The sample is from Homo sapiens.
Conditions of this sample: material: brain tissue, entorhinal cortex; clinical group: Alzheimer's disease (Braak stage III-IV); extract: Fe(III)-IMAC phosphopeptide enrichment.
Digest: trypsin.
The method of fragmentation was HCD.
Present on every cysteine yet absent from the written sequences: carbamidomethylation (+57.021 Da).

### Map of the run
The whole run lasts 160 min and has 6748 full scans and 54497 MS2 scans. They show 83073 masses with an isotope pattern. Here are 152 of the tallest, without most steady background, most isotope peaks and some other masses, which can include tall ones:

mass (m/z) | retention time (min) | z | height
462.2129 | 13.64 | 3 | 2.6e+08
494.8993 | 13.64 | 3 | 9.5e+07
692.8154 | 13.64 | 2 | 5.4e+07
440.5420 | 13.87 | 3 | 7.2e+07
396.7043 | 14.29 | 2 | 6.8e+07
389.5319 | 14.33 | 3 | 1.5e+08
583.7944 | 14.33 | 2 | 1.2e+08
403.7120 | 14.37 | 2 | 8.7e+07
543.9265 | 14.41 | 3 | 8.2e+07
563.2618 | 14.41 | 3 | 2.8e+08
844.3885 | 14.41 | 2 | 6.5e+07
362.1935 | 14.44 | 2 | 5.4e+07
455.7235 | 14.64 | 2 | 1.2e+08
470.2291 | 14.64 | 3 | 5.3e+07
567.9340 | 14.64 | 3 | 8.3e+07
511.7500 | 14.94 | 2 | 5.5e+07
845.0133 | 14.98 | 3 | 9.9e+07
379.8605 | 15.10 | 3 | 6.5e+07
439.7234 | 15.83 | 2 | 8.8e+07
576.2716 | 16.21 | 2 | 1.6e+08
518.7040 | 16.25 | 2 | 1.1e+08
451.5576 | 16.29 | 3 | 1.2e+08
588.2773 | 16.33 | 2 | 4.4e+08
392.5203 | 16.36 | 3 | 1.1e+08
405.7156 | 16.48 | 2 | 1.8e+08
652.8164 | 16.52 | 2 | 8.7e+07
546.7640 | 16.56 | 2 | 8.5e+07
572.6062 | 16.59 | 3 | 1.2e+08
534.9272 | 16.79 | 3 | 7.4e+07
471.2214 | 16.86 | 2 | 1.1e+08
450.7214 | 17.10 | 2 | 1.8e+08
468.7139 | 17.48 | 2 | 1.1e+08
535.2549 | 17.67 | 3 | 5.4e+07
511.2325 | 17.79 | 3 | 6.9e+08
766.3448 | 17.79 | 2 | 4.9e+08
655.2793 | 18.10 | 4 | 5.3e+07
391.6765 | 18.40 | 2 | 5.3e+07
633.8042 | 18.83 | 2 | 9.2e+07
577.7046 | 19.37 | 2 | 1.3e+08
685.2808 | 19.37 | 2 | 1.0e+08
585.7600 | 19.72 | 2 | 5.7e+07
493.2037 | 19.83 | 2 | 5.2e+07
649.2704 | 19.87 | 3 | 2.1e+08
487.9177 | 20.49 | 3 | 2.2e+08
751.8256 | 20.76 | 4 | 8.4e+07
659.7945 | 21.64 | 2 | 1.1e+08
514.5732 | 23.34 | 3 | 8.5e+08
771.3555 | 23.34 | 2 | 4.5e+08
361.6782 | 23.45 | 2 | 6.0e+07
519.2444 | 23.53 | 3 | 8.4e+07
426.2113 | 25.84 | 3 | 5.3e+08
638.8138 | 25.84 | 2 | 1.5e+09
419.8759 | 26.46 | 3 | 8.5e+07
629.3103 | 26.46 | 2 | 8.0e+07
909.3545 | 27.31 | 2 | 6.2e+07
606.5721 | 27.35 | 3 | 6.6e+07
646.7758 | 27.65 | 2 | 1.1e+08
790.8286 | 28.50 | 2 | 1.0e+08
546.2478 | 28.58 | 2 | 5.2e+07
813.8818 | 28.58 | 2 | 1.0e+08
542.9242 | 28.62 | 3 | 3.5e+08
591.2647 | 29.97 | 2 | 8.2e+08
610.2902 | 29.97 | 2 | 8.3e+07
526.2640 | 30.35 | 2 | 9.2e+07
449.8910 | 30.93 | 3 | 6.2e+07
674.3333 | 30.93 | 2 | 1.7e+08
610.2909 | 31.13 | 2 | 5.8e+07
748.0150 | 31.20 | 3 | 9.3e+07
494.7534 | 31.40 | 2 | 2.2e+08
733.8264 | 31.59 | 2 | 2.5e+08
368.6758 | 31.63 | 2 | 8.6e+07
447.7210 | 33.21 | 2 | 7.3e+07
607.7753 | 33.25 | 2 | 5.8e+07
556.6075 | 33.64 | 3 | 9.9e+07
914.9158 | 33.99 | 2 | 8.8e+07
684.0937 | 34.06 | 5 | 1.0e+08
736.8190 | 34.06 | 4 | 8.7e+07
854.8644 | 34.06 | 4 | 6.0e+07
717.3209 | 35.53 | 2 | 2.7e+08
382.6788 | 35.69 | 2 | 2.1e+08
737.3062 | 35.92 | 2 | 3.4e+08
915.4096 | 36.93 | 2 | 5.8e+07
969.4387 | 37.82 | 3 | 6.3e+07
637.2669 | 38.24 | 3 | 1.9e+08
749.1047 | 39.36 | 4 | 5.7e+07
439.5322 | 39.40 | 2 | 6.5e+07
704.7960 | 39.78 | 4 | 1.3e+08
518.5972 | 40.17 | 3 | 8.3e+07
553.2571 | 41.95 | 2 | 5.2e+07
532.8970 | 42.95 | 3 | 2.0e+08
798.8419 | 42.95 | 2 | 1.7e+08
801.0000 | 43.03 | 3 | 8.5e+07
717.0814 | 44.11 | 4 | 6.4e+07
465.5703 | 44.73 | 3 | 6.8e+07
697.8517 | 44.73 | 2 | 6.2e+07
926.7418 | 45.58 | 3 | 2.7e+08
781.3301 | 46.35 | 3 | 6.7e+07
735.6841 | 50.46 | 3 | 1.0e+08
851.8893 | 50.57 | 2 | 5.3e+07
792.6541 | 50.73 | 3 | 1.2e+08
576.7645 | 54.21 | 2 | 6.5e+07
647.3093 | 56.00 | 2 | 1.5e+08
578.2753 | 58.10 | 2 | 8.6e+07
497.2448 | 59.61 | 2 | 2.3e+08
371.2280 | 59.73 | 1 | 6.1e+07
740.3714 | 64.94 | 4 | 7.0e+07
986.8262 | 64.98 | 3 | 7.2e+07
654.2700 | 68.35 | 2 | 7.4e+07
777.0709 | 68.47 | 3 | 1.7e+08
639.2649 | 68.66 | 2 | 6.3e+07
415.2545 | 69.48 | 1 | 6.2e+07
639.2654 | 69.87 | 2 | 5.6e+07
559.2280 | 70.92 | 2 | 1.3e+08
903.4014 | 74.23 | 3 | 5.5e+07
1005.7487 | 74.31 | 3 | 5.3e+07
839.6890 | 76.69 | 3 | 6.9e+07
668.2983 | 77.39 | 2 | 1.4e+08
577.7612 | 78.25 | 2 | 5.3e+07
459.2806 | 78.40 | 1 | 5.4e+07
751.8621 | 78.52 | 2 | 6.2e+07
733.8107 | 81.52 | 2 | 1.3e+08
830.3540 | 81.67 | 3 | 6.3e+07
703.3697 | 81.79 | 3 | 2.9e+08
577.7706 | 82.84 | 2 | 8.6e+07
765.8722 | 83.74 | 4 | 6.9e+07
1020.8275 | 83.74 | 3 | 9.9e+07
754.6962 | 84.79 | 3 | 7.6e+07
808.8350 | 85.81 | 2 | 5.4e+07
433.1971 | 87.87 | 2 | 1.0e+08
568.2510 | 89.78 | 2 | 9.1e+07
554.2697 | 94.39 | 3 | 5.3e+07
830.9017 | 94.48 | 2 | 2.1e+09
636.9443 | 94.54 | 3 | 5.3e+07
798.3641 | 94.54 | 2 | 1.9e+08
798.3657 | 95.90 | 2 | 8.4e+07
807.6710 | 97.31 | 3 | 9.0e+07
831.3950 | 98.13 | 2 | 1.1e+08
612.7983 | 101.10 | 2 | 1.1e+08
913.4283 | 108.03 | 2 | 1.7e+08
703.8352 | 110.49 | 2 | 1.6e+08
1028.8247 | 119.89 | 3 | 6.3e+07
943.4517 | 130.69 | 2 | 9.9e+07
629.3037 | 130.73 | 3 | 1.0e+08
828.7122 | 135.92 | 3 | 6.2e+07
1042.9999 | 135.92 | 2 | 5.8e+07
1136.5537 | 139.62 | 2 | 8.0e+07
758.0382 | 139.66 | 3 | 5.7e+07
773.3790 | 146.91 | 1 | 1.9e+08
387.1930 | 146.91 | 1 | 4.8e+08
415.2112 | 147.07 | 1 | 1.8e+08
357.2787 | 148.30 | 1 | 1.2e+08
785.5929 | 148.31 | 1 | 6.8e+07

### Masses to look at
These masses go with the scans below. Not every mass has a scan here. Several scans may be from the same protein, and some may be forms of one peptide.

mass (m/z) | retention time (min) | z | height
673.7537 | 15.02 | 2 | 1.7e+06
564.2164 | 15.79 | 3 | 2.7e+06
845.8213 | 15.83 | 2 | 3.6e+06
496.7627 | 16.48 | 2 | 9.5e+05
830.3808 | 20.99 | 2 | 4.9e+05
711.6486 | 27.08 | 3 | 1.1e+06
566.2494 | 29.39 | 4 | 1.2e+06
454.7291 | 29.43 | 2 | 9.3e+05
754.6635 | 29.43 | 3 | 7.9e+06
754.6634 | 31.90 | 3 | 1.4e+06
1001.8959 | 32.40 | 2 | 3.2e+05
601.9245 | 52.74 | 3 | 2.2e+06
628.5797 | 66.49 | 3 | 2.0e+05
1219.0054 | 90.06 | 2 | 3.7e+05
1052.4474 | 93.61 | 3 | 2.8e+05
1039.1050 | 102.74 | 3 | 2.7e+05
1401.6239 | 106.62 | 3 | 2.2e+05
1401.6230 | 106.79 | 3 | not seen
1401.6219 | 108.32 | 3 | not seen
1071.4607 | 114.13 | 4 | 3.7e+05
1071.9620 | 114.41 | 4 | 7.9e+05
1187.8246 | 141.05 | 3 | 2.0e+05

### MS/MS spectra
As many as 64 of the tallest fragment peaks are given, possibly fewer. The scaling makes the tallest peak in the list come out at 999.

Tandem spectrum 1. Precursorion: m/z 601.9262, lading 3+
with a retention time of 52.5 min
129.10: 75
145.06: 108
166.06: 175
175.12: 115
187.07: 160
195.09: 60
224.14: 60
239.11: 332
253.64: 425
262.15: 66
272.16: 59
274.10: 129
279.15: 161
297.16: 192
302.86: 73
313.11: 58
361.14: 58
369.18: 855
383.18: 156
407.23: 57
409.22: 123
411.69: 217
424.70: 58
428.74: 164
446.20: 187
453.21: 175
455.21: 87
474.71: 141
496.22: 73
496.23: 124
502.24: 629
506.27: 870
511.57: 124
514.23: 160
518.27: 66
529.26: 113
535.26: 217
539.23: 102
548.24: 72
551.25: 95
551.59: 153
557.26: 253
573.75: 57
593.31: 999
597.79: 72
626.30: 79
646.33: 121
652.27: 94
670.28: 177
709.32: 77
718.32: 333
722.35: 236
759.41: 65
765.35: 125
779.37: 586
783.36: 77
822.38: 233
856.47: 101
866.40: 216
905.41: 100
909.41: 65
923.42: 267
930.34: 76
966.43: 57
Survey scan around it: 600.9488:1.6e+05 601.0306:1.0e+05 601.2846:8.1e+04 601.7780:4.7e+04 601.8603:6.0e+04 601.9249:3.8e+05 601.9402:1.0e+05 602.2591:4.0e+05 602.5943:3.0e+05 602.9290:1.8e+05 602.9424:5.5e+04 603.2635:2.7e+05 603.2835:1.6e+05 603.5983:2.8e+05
Matched peaks: y1 +R at 175.12, y2 +S at 262.15, y3 +F at 409.22, y4 +P at 506.27, y4²⁺ at 253.64, y5 +S at 593.31, y5²⁺ at 297.16, y6 +E at 722.35, y7 +G at 779.37, y8 +S at 866.40, y9 +G at 923.42, b2 +TH at 239.11, b5 +STS at 514.23, y8-H2O²⁺ at 424.70, y9-H2O at 905.41, y9-H2O²⁺ at 453.21, b5-H2O at 496.22, b7-H3PO4 at 670.28, b8-H3PO4 at 783.36, GS internal at 145.06, GE internal at 187.07, SGE internal at 274.10, SGES internal at 361.14
Proposed sequence: THSTSS[Phospho]SLGSGESPFSR - tentative or THSTSSS[Phospho]LGSGESPFSR - speculative or THS[Phospho]TSSSLGSGESPFSR - speculative or THSTS[Phospho]SSLGSGESPFSR - speculative
The doubt is over which residue is modified.

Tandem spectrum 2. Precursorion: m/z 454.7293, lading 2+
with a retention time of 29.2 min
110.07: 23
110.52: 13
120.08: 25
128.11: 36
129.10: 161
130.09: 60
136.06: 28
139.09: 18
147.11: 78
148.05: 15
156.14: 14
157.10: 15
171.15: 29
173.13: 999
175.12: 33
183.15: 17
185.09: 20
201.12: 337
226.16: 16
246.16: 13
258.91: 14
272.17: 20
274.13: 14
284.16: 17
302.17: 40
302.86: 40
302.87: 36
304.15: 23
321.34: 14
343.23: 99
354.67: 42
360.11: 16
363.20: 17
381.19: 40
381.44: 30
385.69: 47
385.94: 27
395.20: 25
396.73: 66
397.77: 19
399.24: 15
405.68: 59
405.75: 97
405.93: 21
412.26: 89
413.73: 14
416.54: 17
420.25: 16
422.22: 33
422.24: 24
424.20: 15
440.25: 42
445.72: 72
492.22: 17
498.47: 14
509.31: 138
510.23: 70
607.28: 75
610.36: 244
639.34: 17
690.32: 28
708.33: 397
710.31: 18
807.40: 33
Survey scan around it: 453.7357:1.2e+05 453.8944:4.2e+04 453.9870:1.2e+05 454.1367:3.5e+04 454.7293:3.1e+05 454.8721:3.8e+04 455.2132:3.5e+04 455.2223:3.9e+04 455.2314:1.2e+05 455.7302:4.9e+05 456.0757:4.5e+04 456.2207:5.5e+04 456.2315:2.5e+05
Matched peaks: y1 +K at 147.11, y3 +PV at 343.23, y4 +S[Phospho] at 510.23, y5 +P at 607.28, y5²⁺ at 304.15, y6 +T at 708.33, y6²⁺ at 354.67, y7 +V at 807.40, b2 +TV at 201.12, b3 +T at 302.17, y1-H2O at 129.10, y1-NH3 at 130.09, y4-H3PO4 at 412.26, y4-H2O at 492.22, y5-H3PO4 at 509.31, y6-H3PO4 at 610.36, y6-H2O at 690.32, y7-H2O²⁺ at 395.20, b3-H2O at 284.16, a2 at 173.13, precursor-H2O²⁺ at 445.72
Proposed sequence: TVTPS[Phospho]PVK - firm

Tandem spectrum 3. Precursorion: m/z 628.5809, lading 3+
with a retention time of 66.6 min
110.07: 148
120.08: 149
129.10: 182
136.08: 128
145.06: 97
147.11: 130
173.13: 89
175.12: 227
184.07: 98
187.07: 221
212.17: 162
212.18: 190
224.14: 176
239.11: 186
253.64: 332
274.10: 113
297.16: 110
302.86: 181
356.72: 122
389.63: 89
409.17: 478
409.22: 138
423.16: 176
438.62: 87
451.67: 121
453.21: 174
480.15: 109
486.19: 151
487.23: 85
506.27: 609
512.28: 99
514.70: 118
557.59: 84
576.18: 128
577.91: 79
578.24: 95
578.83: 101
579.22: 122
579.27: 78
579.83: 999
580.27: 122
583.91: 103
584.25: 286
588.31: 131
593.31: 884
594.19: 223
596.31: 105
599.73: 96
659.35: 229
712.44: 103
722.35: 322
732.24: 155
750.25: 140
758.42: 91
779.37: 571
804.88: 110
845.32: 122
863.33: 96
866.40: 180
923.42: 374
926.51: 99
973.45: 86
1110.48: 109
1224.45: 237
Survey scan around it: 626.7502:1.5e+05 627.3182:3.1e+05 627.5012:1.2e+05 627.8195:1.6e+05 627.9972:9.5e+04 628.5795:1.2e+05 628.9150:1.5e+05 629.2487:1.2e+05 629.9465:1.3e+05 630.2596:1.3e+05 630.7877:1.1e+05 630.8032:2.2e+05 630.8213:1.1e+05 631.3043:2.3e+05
Matched peaks: y1 +R at 175.12, y3 +FS at 409.22, y4 +P at 506.27, y4²⁺ at 253.64, y5 +S at 593.31, y5²⁺ at 297.16, y6 +E at 722.35, y7 +G at 779.37, y8 +S at 866.40, y9 +G at 923.42, b2 +TH at 239.11, b5 +S[Phospho]TS at 594.19, y9-H2O²⁺ at 453.21, b5-H2O at 576.18, b7-H3PO4 at 750.25, b8-H3PO4 at 863.33, GS internal at 145.06, GE internal at 187.07, SGE internal at 274.10, H immonium at 110.07, F immonium at 120.08
Proposed sequence: THS[Phospho]TSS[Phospho]SLGSGESPFSR - speculative or THS[Phospho]TSSS[Phospho]LGSGESPFSR - speculative or THS[Phospho]TS[Phospho]SSLGSGESPFSR - speculative or THS[Phospho]T[Phospho]SSSLGSGESPFSR - speculative
The doubt is over which residue is modified.

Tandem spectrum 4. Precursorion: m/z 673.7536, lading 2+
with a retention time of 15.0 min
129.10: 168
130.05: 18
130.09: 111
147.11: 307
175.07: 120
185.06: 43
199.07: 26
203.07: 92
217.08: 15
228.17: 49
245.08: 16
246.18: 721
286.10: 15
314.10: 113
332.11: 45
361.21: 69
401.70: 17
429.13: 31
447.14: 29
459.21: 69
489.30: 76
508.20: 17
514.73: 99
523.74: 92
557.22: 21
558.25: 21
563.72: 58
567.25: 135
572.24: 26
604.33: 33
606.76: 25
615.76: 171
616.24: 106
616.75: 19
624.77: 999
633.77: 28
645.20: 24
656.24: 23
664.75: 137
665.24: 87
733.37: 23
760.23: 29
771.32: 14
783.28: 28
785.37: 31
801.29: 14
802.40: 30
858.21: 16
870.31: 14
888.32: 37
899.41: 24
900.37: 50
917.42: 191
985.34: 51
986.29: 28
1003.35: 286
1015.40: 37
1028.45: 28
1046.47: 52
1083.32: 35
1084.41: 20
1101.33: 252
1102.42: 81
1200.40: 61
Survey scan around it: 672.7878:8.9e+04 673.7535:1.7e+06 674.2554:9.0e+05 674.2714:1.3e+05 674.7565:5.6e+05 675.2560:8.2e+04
Matched peaks: y1 +K at 147.11, y2 +V at 246.18, y3 +D at 361.21, y4 +K at 489.30, y5 +D at 604.33, y6 +E at 733.37, y7 +S[Phospho] at 900.37, y8 +D at 1015.40, y8²⁺ at 508.20, y10²⁺ +SE at 616.24, b2 +DS at 203.07, b3 +E at 332.11, b4 +D at 447.14, b7 +S[Phospho]ED at 858.21, b8 +K at 986.29, b9 +D at 1101.33, b10 +V at 1200.40, y1-H2O at 129.10, y1-NH3 at 130.09, y2-H2O at 228.17, y7-H3PO4 at 802.40, y7-H3PO4²⁺ at 401.70, y8-H3PO4 at 917.42, y8-H3PO4²⁺ at 459.21, y9-H3PO4 at 1046.47, y9-H3PO4²⁺ at 523.74, y9-H2O²⁺ at 563.72, y10-H3PO4²⁺ at 567.25, b2-H2O at 185.06, b3-H2O at 314.10, b4-H2O at 429.13, b6-H3PO4 at 645.20, b7-H3PO4 at 760.23, b8-H3PO4 at 888.32, b9-H3PO4 at 1003.35, b9-H2O at 1083.32, b10-H3PO4 at 1102.42, a2 at 175.07, precursor-H3PO4²⁺ at 624.77, precursor-H2O²⁺ at 664.75, precursor-NH3²⁺ at 665.24, SE-H2O internal at 199.07, SE internal at 217.08, ED internal at 245.08
Proposed sequence: DSEDS[Phospho]EDKDVK - firm

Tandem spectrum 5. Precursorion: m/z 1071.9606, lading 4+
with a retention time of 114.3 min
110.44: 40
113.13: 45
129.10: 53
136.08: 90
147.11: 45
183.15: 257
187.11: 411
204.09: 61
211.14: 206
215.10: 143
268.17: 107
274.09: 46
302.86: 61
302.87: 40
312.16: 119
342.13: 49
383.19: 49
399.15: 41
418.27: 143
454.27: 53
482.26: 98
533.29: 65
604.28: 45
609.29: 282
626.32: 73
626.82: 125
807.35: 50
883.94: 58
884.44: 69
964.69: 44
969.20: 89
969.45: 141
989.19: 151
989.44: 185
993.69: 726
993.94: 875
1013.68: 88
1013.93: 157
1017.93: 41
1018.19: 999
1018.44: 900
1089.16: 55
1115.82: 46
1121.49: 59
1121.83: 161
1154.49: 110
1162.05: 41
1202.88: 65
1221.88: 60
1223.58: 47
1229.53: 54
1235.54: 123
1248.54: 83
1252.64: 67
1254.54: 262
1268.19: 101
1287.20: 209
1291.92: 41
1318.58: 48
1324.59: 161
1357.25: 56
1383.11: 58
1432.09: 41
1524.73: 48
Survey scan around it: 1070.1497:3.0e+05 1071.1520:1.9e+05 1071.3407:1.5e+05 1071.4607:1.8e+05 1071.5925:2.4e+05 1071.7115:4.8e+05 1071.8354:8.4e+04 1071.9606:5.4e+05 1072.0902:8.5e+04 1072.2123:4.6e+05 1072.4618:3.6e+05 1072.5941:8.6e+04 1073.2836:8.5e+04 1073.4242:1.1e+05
Matched peaks: y1 +K at 147.11, y4 +GTI at 418.27, y5 +D at 533.29, y14 at 1524.73, y16²⁺ +NK at 883.94, y36⁴⁺ at 1017.93, b2 +DV at 215.10, b3 +P at 312.16, b5 +LG at 482.26, y1-H2O at 129.10, a2 at 187.11, a5 at 454.27, Y immonium at 136.08, y16²⁺ 13C at 884.44, y36⁴⁺ 13C at 1018.19, y36⁴⁺ 13C2 at 1018.44
Proposed sequence: DVPLGPEDPKEEDGS[Phospho]FDYSDEDNKPLQGSQTS[Phospho]LDGTIK with an M+2 precursor - speculative or DVPLGPEDPKEEDGSFDYS[Phospho]DEDNKPLQGSQTS[Phospho]LDGTIK with an M+2 precursor - speculative or DVPLGPEDPKEEDGS[Phospho]FDYSDEDNKPLQGSQT[Phospho]SLDGTIK with an M+2 precursor - speculative or DVPLGPEDPKEEDGSFDYS[Phospho]DEDNKPLQGSQT[Phospho]SLDGTIK with an M+2 precursor - speculative
The doubt is over which residue is modified.

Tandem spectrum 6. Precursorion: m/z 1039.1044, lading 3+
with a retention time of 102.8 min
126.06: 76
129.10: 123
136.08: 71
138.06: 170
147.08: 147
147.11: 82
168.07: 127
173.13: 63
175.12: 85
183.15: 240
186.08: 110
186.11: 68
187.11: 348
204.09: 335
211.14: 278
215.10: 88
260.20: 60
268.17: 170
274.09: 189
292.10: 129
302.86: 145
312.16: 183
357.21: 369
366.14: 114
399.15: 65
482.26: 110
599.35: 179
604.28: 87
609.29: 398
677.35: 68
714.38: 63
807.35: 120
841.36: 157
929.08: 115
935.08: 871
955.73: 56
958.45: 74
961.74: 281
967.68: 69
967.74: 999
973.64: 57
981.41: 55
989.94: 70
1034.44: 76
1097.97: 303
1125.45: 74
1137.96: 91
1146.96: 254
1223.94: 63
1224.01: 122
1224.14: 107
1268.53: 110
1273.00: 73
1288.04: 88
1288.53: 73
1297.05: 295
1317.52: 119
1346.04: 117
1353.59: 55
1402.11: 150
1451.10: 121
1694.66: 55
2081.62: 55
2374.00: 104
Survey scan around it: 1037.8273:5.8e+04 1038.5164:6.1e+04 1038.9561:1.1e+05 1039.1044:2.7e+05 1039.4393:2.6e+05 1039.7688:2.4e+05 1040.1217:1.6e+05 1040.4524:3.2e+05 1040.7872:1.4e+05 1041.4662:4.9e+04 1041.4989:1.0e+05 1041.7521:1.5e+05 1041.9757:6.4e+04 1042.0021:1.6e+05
Matched peaks: y1 +Q at 147.08, y3 +PL at 357.21, y5 +NK at 599.35, y6 +D at 714.38, y8 +DE at 958.45, y9 +S[Phospho] at 1125.45, y14 at 1694.66, y19²⁺ at 1146.96, y22²⁺ +PED at 1317.52, y23²⁺ +G at 1346.04, y25²⁺ +PL at 1451.10, y25³⁺ at 967.74, b2 +DV at 215.10, b3 +P at 312.16, b5 +LG at 482.26, y19-H3PO4²⁺ at 1097.97, y19-H2O²⁺ at 1137.96, y22-H3PO4²⁺ at 1268.53, y23-H3PO4²⁺ at 1297.05, y24-H3PO4²⁺ at 1353.59, y25-H3PO4²⁺ at 1402.11, a2 at 187.11, PLG internal at 268.17, GPED internal at 399.15, PLGPED internal at 609.29, Y immonium at 136.08
Proposed sequence: DVPLGPEDPKEEDGSFDYS[Phospho]DEDNKPLQ - firm

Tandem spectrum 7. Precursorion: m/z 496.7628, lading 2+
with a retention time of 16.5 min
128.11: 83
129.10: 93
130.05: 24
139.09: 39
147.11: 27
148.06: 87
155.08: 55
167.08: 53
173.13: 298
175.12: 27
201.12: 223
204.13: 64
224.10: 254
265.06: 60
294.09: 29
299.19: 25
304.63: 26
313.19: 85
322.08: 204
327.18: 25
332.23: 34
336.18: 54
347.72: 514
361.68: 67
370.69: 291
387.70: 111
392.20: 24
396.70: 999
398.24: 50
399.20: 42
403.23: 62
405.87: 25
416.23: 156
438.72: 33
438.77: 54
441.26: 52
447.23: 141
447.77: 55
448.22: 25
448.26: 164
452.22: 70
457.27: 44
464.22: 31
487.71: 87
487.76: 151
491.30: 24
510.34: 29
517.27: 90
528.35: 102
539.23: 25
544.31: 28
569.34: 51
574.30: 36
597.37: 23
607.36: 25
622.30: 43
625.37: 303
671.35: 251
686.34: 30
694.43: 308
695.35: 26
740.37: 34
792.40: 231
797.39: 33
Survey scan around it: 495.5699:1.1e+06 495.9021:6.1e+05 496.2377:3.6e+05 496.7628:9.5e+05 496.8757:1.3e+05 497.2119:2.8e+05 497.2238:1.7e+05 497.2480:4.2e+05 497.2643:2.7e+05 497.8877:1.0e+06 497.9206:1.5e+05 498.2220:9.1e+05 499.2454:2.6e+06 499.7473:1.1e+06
Matched peaks: y1 +K at 147.11, y2 +G at 204.13, y3 +K at 332.23, y5 +PV at 528.35, y6 +S[Phospho] at 695.35, y7 +P at 792.40, y7²⁺ at 396.70, y8²⁺ +T at 447.23, b2 +VT at 201.12, y1-H2O at 129.10, y6-H3PO4 at 597.37, y6-H3PO4²⁺ at 299.19, y7-H3PO4 at 694.43, y7-H3PO4²⁺ at 347.72, y7-H2O²⁺ at 387.70, y8-H3PO4²⁺ at 398.24, y8-NH3²⁺ at 438.72, a2 at 173.13, precursor-H3PO4²⁺ at 447.77, precursor-H2O²⁺ at 487.76, PS[Phospho] internal at 265.06
Proposed sequence: VTPS[Phospho]PVKGK - firm

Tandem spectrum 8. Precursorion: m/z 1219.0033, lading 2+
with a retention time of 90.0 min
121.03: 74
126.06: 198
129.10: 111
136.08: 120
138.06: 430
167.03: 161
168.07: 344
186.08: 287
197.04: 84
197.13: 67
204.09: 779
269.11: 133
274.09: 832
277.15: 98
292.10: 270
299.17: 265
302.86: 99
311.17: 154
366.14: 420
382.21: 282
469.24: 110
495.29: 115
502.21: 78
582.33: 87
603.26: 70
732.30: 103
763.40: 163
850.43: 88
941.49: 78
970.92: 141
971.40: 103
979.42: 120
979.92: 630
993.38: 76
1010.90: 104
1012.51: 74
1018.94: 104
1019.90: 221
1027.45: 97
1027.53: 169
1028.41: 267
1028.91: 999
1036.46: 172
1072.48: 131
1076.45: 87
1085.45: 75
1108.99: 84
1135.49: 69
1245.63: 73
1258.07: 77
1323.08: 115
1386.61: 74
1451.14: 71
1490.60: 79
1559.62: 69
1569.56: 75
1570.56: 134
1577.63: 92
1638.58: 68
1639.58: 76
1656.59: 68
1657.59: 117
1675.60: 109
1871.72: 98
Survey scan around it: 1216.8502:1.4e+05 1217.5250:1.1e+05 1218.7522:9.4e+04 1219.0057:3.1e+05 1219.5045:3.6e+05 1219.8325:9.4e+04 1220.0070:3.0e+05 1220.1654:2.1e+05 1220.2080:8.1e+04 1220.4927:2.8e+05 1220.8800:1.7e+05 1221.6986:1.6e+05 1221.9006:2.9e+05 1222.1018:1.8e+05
Matched peaks: y2 +YS at 269.11, y7 at 763.40, y8 +S at 850.43, b4 at 502.21, b5 +T at 603.26, b6 +E at 732.30, b19²⁺ at 1028.41, b14-H2O at 1569.56, b14-NH3 at 1570.56, b15-H2O at 1656.59, b19-H3PO4²⁺ at 979.42, b19-NH3²⁺ at 1019.90, Y immonium at 136.08, b15-H2O 13C at 1657.59
Proposed sequence: DKEETEGNESS[Phospho]EATSPVNAIYS - tentative or DKEETEGNES[Phospho]SEATSPVNAIYS - speculative
The doubt is over which residue is modified.

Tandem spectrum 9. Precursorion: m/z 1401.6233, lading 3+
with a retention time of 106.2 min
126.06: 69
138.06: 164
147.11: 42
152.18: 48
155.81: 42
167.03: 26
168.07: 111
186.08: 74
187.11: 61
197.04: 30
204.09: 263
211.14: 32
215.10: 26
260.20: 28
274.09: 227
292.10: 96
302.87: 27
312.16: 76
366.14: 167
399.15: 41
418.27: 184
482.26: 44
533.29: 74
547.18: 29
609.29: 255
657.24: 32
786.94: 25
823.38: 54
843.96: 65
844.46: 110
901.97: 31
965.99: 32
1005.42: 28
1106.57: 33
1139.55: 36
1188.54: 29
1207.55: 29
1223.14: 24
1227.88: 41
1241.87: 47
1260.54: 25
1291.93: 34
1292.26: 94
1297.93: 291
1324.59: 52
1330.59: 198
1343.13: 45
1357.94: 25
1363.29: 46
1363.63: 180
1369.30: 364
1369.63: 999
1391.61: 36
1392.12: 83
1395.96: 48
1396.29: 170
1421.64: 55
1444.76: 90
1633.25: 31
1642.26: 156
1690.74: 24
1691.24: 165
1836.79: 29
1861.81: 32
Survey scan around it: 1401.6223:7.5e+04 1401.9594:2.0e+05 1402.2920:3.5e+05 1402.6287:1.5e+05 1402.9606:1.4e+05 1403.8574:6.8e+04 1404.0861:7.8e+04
Relative to scan 6, this peptide measures about 1087.56 Da heavier. The peaks in common include scan 6's b2, b3 and b5. Shifted by that mass, divided by the ion's charge: that scan's y3 to 1444.76 (y14 here), y19²⁺ to 1690.74 (y30²⁺ here).
Matched peaks: y1 +K at 147.11, y2 +I at 260.20, y4 +GT at 418.27, y5 +D at 533.29, y11 at 1106.57, y14 +PLQ at 1444.76, y15²⁺ +K at 786.94, y16²⁺ +N at 843.96, y18²⁺ +ED at 965.99, y21²⁺ +YS[Phospho]D at 1188.54, y25²⁺ at 1391.61, y30²⁺ at 1690.74, b2 +DV at 215.10, b3 +P at 312.16, b5 +LG at 482.26, b8 +PED at 823.38, b13 at 1421.64, y21-H3PO4²⁺ at 1139.55, a2 at 187.11, precursor-NH3³⁺ at 1395.96, y16²⁺ 13C at 844.46, y25²⁺ 13C at 1392.12, precursor-NH3³⁺ 13C at 1396.29
Proposed sequence: DVPLGPEDPKEEDGSFDYS[Phospho]DEDNKPLQGSQTSLDGTIK - fair or DVPLGPEDPKEEDGSFDY[Phospho]SDEDNKPLQGSQTSLDGTIK - speculative
The doubt is over which residue is modified.

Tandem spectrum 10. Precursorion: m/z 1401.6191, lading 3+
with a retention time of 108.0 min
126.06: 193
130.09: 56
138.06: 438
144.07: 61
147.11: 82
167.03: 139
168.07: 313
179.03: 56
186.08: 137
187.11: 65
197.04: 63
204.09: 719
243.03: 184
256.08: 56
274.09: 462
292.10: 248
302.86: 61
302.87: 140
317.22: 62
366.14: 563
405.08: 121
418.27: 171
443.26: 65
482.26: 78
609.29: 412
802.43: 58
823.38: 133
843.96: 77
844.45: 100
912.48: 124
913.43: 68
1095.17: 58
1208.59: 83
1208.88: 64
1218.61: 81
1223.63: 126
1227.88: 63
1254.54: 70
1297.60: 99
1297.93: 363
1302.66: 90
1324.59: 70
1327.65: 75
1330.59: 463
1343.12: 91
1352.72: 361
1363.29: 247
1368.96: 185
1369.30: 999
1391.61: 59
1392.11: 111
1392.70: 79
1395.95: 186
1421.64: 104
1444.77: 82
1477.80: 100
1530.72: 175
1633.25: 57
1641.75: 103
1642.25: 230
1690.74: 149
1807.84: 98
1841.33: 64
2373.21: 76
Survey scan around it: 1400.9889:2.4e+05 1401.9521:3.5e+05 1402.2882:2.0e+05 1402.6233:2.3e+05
Matched peaks: y1 +K at 147.11, y4 +GTI at 418.27, y14 at 1444.77, y16²⁺ +NK at 843.96, y25²⁺ at 1391.61, y30²⁺ at 1690.74, b5 at 482.26, b8 +PED at 823.38, b13 at 1421.64, y1-NH3 at 130.09, a2 at 187.11, precursor-H3PO4³⁺ at 1368.96, precursor-NH3³⁺ at 1395.95, y16²⁺ 13C at 844.45, y25²⁺ 13C at 1392.11
Proposed sequence: DVPLGPEDPKEEDGSFDY[Phospho]SDEDNKPLQGSQTSLDGTIK - speculative or DVPLGPEDPKEEDGS[Phospho]FDYSDEDNKPLQGSQTSLDGTIK - speculative or DVPLGPEDPKEEDGSFDYS[Phospho]DEDNKPLQGSQTSLDGTIK - speculative
The doubt is over which residue is modified.

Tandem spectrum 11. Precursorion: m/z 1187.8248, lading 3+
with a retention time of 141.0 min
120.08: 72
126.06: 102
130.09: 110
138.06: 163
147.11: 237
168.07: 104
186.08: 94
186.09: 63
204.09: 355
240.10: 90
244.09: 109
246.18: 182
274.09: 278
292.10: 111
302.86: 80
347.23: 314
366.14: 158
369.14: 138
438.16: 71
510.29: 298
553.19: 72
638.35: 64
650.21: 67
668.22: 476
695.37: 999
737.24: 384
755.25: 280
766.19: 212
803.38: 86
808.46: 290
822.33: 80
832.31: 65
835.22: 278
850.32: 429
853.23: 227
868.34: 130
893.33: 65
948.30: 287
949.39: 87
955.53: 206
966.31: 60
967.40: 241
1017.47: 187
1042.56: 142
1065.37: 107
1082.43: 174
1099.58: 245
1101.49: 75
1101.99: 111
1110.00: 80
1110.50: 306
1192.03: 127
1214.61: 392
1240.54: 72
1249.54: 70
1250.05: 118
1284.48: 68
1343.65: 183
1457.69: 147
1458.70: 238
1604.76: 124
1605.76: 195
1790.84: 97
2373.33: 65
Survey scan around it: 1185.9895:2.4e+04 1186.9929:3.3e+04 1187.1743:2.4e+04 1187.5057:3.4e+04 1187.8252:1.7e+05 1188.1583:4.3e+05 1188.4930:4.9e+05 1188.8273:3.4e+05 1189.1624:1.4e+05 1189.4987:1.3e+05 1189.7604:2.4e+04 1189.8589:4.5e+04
Matched peaks: y1 +K at 147.11, y2 +V at 246.18, y3 +T at 347.23, y4 +Y at 510.29, y5 +Q at 638.35, y6 +G at 695.37, y7 +I at 808.46, y8 +F at 955.53, y9 +S at 1042.56, y10 +G at 1099.58, y11 +D at 1214.61, y12 +E at 1343.65, y13 +N at 1457.69, y14 +F at 1604.76, y21²⁺ at 1110.00, b2 +[Gln->pyro-Glu]-QQ at 240.10, b3 +E at 369.14, b6 +S[Phospho]DD at 766.19, b7 +S at 853.23, b8 +L at 966.31, b9 +V at 1065.37, y1-NH3 at 130.09, y21-NH3²⁺ at 1101.49, y23-NH3²⁺ at 1240.54, b4-H3PO4 at 438.16, b5-H3PO4 at 553.19, b6-H3PO4 at 668.22, b7-H3PO4 at 755.25, b7-H2O at 835.22, b8-H3PO4 at 868.34, b8-H2O at 948.30, b9-H3PO4 at 967.40, b10-H3PO4 at 1082.43, GQ internal at 186.09, NE internal at 244.09, F immonium at 120.08, y21-NH3²⁺ 13C at 1101.99, y13 13C at 1458.70, y14 13C at 1605.76
Proposed sequence: [Gln->pyro-Glu]-QQES[Phospho]DDSLVDYGEGGEGQFNEDGSFIGQYTVK - firm

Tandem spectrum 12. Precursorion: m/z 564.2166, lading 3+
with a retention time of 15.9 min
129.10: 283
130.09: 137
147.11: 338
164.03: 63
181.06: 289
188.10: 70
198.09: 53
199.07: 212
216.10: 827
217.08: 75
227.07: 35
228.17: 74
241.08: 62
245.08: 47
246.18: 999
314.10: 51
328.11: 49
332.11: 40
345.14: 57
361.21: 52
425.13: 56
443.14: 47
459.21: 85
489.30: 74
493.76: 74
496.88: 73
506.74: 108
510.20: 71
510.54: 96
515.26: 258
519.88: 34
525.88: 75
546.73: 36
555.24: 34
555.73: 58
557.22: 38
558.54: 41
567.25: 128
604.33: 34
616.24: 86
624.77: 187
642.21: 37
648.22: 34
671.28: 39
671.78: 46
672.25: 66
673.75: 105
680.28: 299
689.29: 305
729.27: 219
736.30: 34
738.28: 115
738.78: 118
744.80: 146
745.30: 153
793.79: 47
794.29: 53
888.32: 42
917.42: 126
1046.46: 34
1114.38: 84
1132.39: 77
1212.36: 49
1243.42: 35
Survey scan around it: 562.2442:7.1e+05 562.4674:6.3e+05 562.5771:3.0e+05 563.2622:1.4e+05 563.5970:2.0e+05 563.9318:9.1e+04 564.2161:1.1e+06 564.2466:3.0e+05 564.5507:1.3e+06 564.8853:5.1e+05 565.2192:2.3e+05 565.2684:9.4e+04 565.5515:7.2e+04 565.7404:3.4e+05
Compared with scan 4, this peptide measures about 344.14 Da heavier. The peaks in common include scan 4's y1, y2, y3, y4, y5 and y10²⁺.
Matched peaks: y1 +K at 147.11, y2 +V at 246.18, y3 +D at 361.21, y4 +K at 489.30, y5 +D at 604.33, y10²⁺ at 616.24, y11²⁺ +D at 673.75, y12²⁺ +E at 738.28, b2 +SQ at 216.10, b3 +E at 345.14, y1-H2O at 129.10, y1-NH3 at 130.09, y2-H2O at 228.17, y8-H3PO4 at 917.42, y8-H3PO4²⁺ at 459.21, y9-H3PO4 at 1046.46, y10-H3PO4²⁺ at 567.25, y11-H3PO4²⁺ at 624.77, y12-H3PO4²⁺ at 689.29, y12-H2O²⁺ at 729.27, y13-NH3²⁺ at 793.79, b2-H2O at 198.09, b2-NH3 at 199.07, b3-NH3 at 328.11, b4-NH3 at 443.14, a2 at 188.10, precursor-NH3³⁺ at 558.54, SE internal at 217.08, ED-H2O internal at 227.07, ED internal at 245.08, EDS-H2O internal at 314.10, EDS internal at 332.11, y12²⁺ 13C at 738.78, y13-NH3²⁺ 13C at 794.29
Proposed sequence: SQEDSEDS[Phospho]EDKDVK - good

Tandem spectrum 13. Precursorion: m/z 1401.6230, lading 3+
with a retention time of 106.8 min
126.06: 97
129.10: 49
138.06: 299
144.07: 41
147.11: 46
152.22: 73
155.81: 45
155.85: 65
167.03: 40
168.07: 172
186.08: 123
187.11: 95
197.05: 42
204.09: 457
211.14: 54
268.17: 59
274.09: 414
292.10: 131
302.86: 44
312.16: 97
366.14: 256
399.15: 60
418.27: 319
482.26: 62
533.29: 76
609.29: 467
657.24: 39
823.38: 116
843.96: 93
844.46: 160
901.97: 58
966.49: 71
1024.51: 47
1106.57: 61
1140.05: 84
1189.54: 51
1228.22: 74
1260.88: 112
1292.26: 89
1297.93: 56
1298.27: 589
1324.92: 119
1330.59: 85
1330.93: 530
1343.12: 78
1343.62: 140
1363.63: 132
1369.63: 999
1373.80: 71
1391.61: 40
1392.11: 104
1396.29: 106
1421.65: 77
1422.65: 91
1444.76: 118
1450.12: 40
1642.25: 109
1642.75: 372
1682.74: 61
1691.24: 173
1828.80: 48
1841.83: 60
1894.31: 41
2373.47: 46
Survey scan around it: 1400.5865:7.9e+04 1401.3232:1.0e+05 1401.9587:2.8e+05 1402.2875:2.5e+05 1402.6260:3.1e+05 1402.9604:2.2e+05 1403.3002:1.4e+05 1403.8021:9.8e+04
Matched peaks: y1 +K at 147.11, y4 +GTI at 418.27, y5 +D at 533.29, y11 at 1106.57, y14 +PLQ at 1444.76, y16²⁺ +NK at 843.96, y25²⁺ at 1391.61, b3 +DVP at 312.16, b5 +LG at 482.26, b8 +PED at 823.38, b13 at 1421.65, y1-H2O at 129.10, a2 at 187.11, y16²⁺ 13C at 844.46, y25²⁺ 13C at 1392.11, b13 13C at 1422.65
Proposed sequence: DVPLGPEDPKEEDGSFDY[Phospho]SDEDNKPLQGSQTSLDGTIK - tentative or DVPLGPEDPKEEDGS[Phospho]FDYSDEDNKPLQGSQTSLDGTIK - speculative or DVPLGPEDPKEEDGSFDYS[Phospho]DEDNKPLQGSQTSLDGTIK - speculative
The doubt is over which residue is modified.

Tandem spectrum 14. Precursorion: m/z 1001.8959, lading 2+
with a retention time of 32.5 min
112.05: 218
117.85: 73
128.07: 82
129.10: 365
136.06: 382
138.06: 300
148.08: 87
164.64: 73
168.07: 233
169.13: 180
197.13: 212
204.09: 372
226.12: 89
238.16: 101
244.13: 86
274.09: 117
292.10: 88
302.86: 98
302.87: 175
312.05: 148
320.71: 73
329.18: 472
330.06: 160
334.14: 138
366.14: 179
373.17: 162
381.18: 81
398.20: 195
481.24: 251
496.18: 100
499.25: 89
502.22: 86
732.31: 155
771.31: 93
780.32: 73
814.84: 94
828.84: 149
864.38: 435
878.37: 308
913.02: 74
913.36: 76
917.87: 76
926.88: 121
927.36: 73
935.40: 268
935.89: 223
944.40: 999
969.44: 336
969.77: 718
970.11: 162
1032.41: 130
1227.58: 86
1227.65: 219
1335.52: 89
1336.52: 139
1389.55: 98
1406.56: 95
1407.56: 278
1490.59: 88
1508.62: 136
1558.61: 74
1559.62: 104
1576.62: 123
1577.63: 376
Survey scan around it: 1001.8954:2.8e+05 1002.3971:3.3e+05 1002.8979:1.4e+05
Matched peaks: y3 +PVN at 329.18, y4 +S[Phospho] at 496.18, b2 +DK at 244.13, b3 +E at 373.17, b4 +E at 502.22, b6 +TE at 732.31, b9 +GNE at 1032.41, b12 +SSE at 1335.52, b13 +A at 1406.56, y4-H3PO4 at 398.20, y5-H3PO4 at 499.25, b2-H2O at 226.12, b15-H3PO4 at 1576.62, b12 13C at 1336.52
Proposed sequence: DKEETEGNESSEATS[Phospho]PVN - firm

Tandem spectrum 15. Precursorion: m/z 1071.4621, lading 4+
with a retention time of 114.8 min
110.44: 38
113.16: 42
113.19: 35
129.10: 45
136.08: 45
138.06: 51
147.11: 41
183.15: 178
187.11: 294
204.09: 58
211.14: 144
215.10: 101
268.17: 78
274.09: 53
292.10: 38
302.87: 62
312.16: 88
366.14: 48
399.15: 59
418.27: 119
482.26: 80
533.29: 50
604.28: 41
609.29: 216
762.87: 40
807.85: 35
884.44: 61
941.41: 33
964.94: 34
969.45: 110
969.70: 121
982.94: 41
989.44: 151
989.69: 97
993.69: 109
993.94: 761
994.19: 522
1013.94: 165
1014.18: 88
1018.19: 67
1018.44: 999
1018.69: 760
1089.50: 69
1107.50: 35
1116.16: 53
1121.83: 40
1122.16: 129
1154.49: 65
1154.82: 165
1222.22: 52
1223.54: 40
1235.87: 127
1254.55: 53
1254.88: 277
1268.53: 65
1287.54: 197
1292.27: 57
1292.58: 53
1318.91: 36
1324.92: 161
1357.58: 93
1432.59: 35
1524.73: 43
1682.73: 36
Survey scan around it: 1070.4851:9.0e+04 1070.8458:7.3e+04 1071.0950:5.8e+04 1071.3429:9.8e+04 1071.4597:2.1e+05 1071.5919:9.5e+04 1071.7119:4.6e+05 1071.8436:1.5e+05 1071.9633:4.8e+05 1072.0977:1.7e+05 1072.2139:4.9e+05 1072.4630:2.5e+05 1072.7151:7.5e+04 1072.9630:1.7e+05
Matched peaks: y1 +K at 147.11, y4 +GTI at 418.27, y5 +D at 533.29, y14 at 1524.73, y14²⁺ at 762.87, b2 +DV at 215.10, b3 +P at 312.16, b5 +LG at 482.26, y1-H2O at 129.10, a2 at 187.11, Y immonium at 136.08
Proposed sequence: DVPLGPEDPKEEDGS[Phospho]FDYSDEDNKPLQGSQTS[Phospho]LDGTIK - speculative or DVPLGPEDPKEEDGSFDYS[Phospho]DEDNKPLQGSQTS[Phospho]LDGTIK - speculative or DVPLGPEDPKEEDGS[Phospho]FDYSDEDNKPLQGSQT[Phospho]SLDGTIK - speculative or DVPLGPEDPKEEDGSFDYS[Phospho]DEDNKPLQGSQT[Phospho]SLDGTIK - speculative
The doubt is over which residue is modified.

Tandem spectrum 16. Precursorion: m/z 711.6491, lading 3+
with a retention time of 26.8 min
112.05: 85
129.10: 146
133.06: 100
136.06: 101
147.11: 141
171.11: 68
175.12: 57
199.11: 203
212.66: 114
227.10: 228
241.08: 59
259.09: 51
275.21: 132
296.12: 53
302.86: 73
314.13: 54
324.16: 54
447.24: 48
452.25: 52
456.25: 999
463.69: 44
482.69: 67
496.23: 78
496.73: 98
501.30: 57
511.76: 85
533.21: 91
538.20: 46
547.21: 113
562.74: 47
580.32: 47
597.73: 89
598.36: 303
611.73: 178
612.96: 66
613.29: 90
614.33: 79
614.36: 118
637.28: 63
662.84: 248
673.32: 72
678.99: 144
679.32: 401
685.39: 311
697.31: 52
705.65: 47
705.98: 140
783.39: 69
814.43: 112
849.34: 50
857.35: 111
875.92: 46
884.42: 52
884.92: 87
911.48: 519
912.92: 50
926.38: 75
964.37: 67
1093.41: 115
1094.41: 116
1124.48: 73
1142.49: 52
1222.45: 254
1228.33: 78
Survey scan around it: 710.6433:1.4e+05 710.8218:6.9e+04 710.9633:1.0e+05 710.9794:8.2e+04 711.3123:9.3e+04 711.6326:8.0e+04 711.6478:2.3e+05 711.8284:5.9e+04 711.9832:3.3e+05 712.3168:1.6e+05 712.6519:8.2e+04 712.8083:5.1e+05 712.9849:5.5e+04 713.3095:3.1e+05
Matched peaks: y1 +K at 147.11, y2 +K at 275.21, y4 +PE at 501.30, y5 +P at 598.36, y6 +S at 685.39, y7 +E at 814.43, y8 +P at 911.48, y8²⁺ at 456.25, y15²⁺ at 884.42, b2 +TP at 199.11, b7 at 849.34, b8 +D at 964.37, b8²⁺ at 482.69, b9 +E at 1093.41, b9²⁺ at 547.21, b10 +E at 1222.45, b10²⁺ at 611.73, y1-H2O at 129.10, y8-H2O²⁺ at 447.24, y9-H2O²⁺ at 511.76, b9-H2O²⁺ at 538.20, b10-H3PO4 at 1124.48, b10-H3PO4²⁺ at 562.74, a2 at 171.11, precursor-H3PO4³⁺ at 678.99, precursor-H2O³⁺ at 705.65, precursor-NH3³⁺ at 705.98, EP internal at 227.10, EE-H2O internal at 241.08, EE internal at 259.09, PES-H2O internal at 296.12, PES internal at 314.13, PPE internal at 324.16, PPEK internal at 452.25, PESPPE internal at 637.28, y15²⁺ 13C at 884.92, b9 13C at 1094.41
Proposed sequence: TPS[Phospho]PKEEDEEPESPPEKK - good

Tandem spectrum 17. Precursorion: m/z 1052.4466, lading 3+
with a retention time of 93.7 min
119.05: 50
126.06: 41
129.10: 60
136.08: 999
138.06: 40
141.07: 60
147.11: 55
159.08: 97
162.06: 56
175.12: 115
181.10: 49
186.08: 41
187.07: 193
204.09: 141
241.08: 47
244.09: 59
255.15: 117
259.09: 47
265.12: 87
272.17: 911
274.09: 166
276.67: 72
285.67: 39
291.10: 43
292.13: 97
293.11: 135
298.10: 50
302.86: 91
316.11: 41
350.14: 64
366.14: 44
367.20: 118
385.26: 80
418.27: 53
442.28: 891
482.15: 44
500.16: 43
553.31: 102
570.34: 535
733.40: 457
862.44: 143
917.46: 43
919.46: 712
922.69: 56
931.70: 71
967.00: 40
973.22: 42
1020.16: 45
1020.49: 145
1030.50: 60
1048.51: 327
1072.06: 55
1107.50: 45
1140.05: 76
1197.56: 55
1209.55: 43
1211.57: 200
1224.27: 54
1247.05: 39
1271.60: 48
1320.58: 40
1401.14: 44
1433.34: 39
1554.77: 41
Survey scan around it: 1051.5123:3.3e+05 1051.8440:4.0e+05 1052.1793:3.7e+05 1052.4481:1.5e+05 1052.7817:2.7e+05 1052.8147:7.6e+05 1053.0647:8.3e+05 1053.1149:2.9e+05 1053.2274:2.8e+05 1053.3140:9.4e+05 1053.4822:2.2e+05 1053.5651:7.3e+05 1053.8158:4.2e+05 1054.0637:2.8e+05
Matched peaks: y1 +K at 147.11, y4 +GTI at 418.27, y7²⁺ +SLD at 367.20, b2 +EE at 259.09, y1-H2O at 129.10, b2-H2O at 241.08, b5-H2O at 500.16, GSF internal at 292.13, SFD internal at 350.14, Y immonium at 136.08
Proposed sequence: EEDGSFDYSDEDNKPLQGS[Phospho]QTSLDGTIK - tentative or EEDGS[Phospho]FDYSDEDNKPLQGSQTSLDGTIK - speculative or EEDGSFDY[Phospho]SDEDNKPLQGSQTSLDGTIK - speculative
The doubt is over which residue is modified.

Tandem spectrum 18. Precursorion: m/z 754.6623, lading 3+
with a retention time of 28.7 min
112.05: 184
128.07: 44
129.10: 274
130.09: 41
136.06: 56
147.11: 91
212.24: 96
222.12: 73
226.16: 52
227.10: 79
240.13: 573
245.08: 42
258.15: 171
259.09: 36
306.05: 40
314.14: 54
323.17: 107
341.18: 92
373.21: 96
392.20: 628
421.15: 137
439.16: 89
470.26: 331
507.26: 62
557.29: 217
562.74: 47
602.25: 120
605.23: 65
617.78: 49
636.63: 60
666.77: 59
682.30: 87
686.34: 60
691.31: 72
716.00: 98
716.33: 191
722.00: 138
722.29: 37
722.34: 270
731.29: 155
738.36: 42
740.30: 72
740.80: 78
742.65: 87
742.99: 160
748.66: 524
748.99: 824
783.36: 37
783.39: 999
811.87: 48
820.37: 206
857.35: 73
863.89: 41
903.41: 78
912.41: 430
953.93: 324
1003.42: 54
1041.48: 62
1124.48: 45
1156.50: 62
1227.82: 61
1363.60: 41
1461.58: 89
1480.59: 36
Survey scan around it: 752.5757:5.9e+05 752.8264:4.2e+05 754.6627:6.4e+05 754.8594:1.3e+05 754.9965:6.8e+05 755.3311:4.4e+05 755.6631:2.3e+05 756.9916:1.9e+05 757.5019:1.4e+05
Matched peaks: y1 +K at 147.11, y3 +PE at 373.21, y4 +P at 470.26, y5 +S at 557.29, y6 +E at 686.34, y7 +P at 783.39, y7²⁺ at 392.20, y9 +EE at 1041.48, y10 +D at 1156.50, y14²⁺ at 820.37, y15²⁺ +S at 863.89, b2 +EK at 258.15, b3 +T[Phospho] at 439.16, b12²⁺ at 740.30, y1-H2O at 129.10, y1-NH3 at 130.09, y16-H2O²⁺ at 903.41, y17-H3PO4²⁺ at 953.93, b2-H2O at 240.13, b3-H3PO4 at 341.18, b3-H2O at 421.15, b5-H2O at 605.23, b10-H2O²⁺ at 602.25, b11-H2O²⁺ at 666.77, b12-H2O at 1461.58, b12-H3PO4²⁺ at 691.31, b12-H2O²⁺ at 731.29, precursor-H3PO4³⁺ at 722.00, precursor-H2O³⁺ at 748.66, precursor-NH3³⁺ at 748.99, PK internal at 226.16, EP internal at 227.10, ED internal at 245.08, EE internal at 259.09, PES internal at 314.14, precursor-H3PO4³⁺ 13C at 722.34, b12²⁺ 13C at 740.80
Proposed sequence: EKT[Phospho]PSPKEEDEEPESPPEK - firm

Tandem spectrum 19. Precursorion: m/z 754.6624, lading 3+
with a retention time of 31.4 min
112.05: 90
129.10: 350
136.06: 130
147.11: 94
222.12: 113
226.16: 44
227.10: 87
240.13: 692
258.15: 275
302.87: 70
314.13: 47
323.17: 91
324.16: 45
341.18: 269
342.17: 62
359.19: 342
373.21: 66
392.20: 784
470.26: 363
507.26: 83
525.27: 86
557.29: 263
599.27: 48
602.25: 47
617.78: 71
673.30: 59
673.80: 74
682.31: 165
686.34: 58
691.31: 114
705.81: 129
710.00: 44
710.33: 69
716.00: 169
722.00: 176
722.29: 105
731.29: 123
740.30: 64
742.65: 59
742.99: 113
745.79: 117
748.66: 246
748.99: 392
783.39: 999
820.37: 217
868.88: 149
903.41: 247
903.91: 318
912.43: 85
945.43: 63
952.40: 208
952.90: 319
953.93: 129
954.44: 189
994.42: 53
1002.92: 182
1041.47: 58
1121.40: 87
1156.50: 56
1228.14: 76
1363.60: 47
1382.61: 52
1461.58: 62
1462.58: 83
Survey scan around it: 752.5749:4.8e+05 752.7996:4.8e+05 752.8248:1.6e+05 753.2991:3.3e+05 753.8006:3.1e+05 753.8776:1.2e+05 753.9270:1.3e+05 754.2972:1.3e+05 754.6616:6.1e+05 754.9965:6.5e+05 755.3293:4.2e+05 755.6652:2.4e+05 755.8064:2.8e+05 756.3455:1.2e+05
The same precursor as scan 18, but 3 min later. A modification may sit on another residue here, which would move the fragments between the two sites. The peaks in common include scan 18's y4, y5, y6, y7, y7²⁺, y9, y10 and y14²⁺.
Matched peaks: y1 +K at 147.11, y3 +PE at 373.21, y4 +P at 470.26, y5 +S at 557.29, y6 +E at 686.34, y7 +P at 783.39, y7²⁺ at 392.20, y8 +E at 912.43, y9 +E at 1041.47, y10 +D at 1156.50, y14²⁺ at 820.37, y16²⁺ +PS[Phospho] at 952.40, y17²⁺ +T at 1002.92, b2 +EK at 258.15, b3 +T at 359.19, b12²⁺ at 740.30, y1-H2O at 129.10, y16-H3PO4²⁺ at 903.41, y17-H3PO4²⁺ at 953.93, b2-H2O at 240.13, b3-H2O at 341.18, b3-NH3 at 342.17, b5-H3PO4 at 525.27, b10-H2O²⁺ at 602.25, b12-H2O at 1461.58, b12-H3PO4²⁺ at 691.31, b12-H2O²⁺ at 731.29, precursor-H3PO4³⁺ at 722.00, precursor-H2O³⁺ at 748.66, precursor-NH3³⁺ at 748.99, PK internal at 226.16, EP internal at 227.10, PES internal at 314.13, PPE internal at 324.16, PKEED internal at 599.27, y16-H3PO4²⁺ 13C at 903.91, y16²⁺ 13C at 952.90, y17-H3PO4²⁺ 13C at 954.44, b12-H2O 13C at 1462.58
Proposed sequence: EKTPS[Phospho]PKEEDEEPESPPEK - firm

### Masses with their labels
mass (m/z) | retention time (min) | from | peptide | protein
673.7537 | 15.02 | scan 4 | DSEDS[Phospho]EDKDVK | NUCKS1
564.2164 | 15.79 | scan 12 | SQEDSEDS[Phospho]EDKDVK | NUCKS1
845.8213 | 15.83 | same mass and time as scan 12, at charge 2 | SQEDSEDS[Phospho]EDKDVK | NUCKS1
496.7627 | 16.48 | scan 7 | VTPS[Phospho]PVKGK | NUCKS1
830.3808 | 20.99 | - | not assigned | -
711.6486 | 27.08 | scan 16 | TPS[Phospho]PKEEDEEPESPPEKK | NUCKS1
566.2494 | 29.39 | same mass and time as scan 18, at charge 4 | EKT[Phospho]PSPKEEDEEPESPPEK | NUCKS1
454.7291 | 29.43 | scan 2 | TVTPS[Phospho]PVK | NUCKS1
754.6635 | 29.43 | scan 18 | EKT[Phospho]PSPKEEDEEPESPPEK | NUCKS1
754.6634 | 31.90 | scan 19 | EKTPS[Phospho]PKEEDEEPESPPEK | NUCKS1
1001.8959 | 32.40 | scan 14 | DKEETEGNESSEATS[Phospho]PVN | NFASC
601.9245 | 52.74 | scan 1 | THSTSS[Phospho]SLGSGESPFSR (site uncertain) | NDRG3
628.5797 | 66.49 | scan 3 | THS[Phospho]TSS[Phospho]SLGSGESPFSR (only a guess) | NDRG3, if the peptide is right
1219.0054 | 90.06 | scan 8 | DKEETEGNESS[Phospho]EATSPVNAIYS (site uncertain) | NFASC
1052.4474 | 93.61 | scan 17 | EEDGSFDYSDEDNKPLQGS[Phospho]QTSLDGTIK (only a guess) | NFASC, if the peptide is right
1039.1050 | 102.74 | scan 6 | DVPLGPEDPKEEDGSFDYS[Phospho]DEDNKPLQ | NFASC
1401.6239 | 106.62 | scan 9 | DVPLGPEDPKEEDGSFDYS[Phospho]DEDNKPLQGSQTSLDGTIK (site uncertain) | NFASC
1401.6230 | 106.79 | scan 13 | DVPLGPEDPKEEDGSFDY[Phospho]SDEDNKPLQGSQTSLDGTIK (site uncertain) | NFASC
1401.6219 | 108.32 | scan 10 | DVPLGPEDPKEEDGSFDY[Phospho]SDEDNKPLQGSQTSLDGTIK (only a guess) | NFASC, if the peptide is right
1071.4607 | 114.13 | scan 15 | DVPLGPEDPKEEDGS[Phospho]FDYSDEDNKPLQGSQTS[Phospho]LDGTIK (only a guess) | NFASC, if the peptide is right
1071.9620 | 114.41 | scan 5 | DVPLGPEDPKEEDGS[Phospho]FDYSDEDNKPLQGSQTS[Phospho]LDGTIK with an M+2 precursor (only a guess) | NFASC, if the peptide is right
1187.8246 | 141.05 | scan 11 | [Gln->pyro-Glu]-QQES[Phospho]DDSLVDYGEGGEGQFNEDGSFIGQYTVK | NFASC

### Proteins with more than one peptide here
- Scans 2, 4, 7, 12, 16, 18 and 19: 6 peptides of Nuclear ubiquitous casein and cyclin-dependent kinase substrate 1 (NUCKS1, Q9H1E3). These scans cover residues 54-67, 177-186 and 200-219 of its 243 residues.
- Scans 6, 8, 9, 11, 13 and 14: 5 peptides of Neurofascin (NFASC, O94856). These scans cover residues 1253-1322 and 1324-1345 of its 1347 residues. Scans 5, 10, 15 and 17 may belong here too.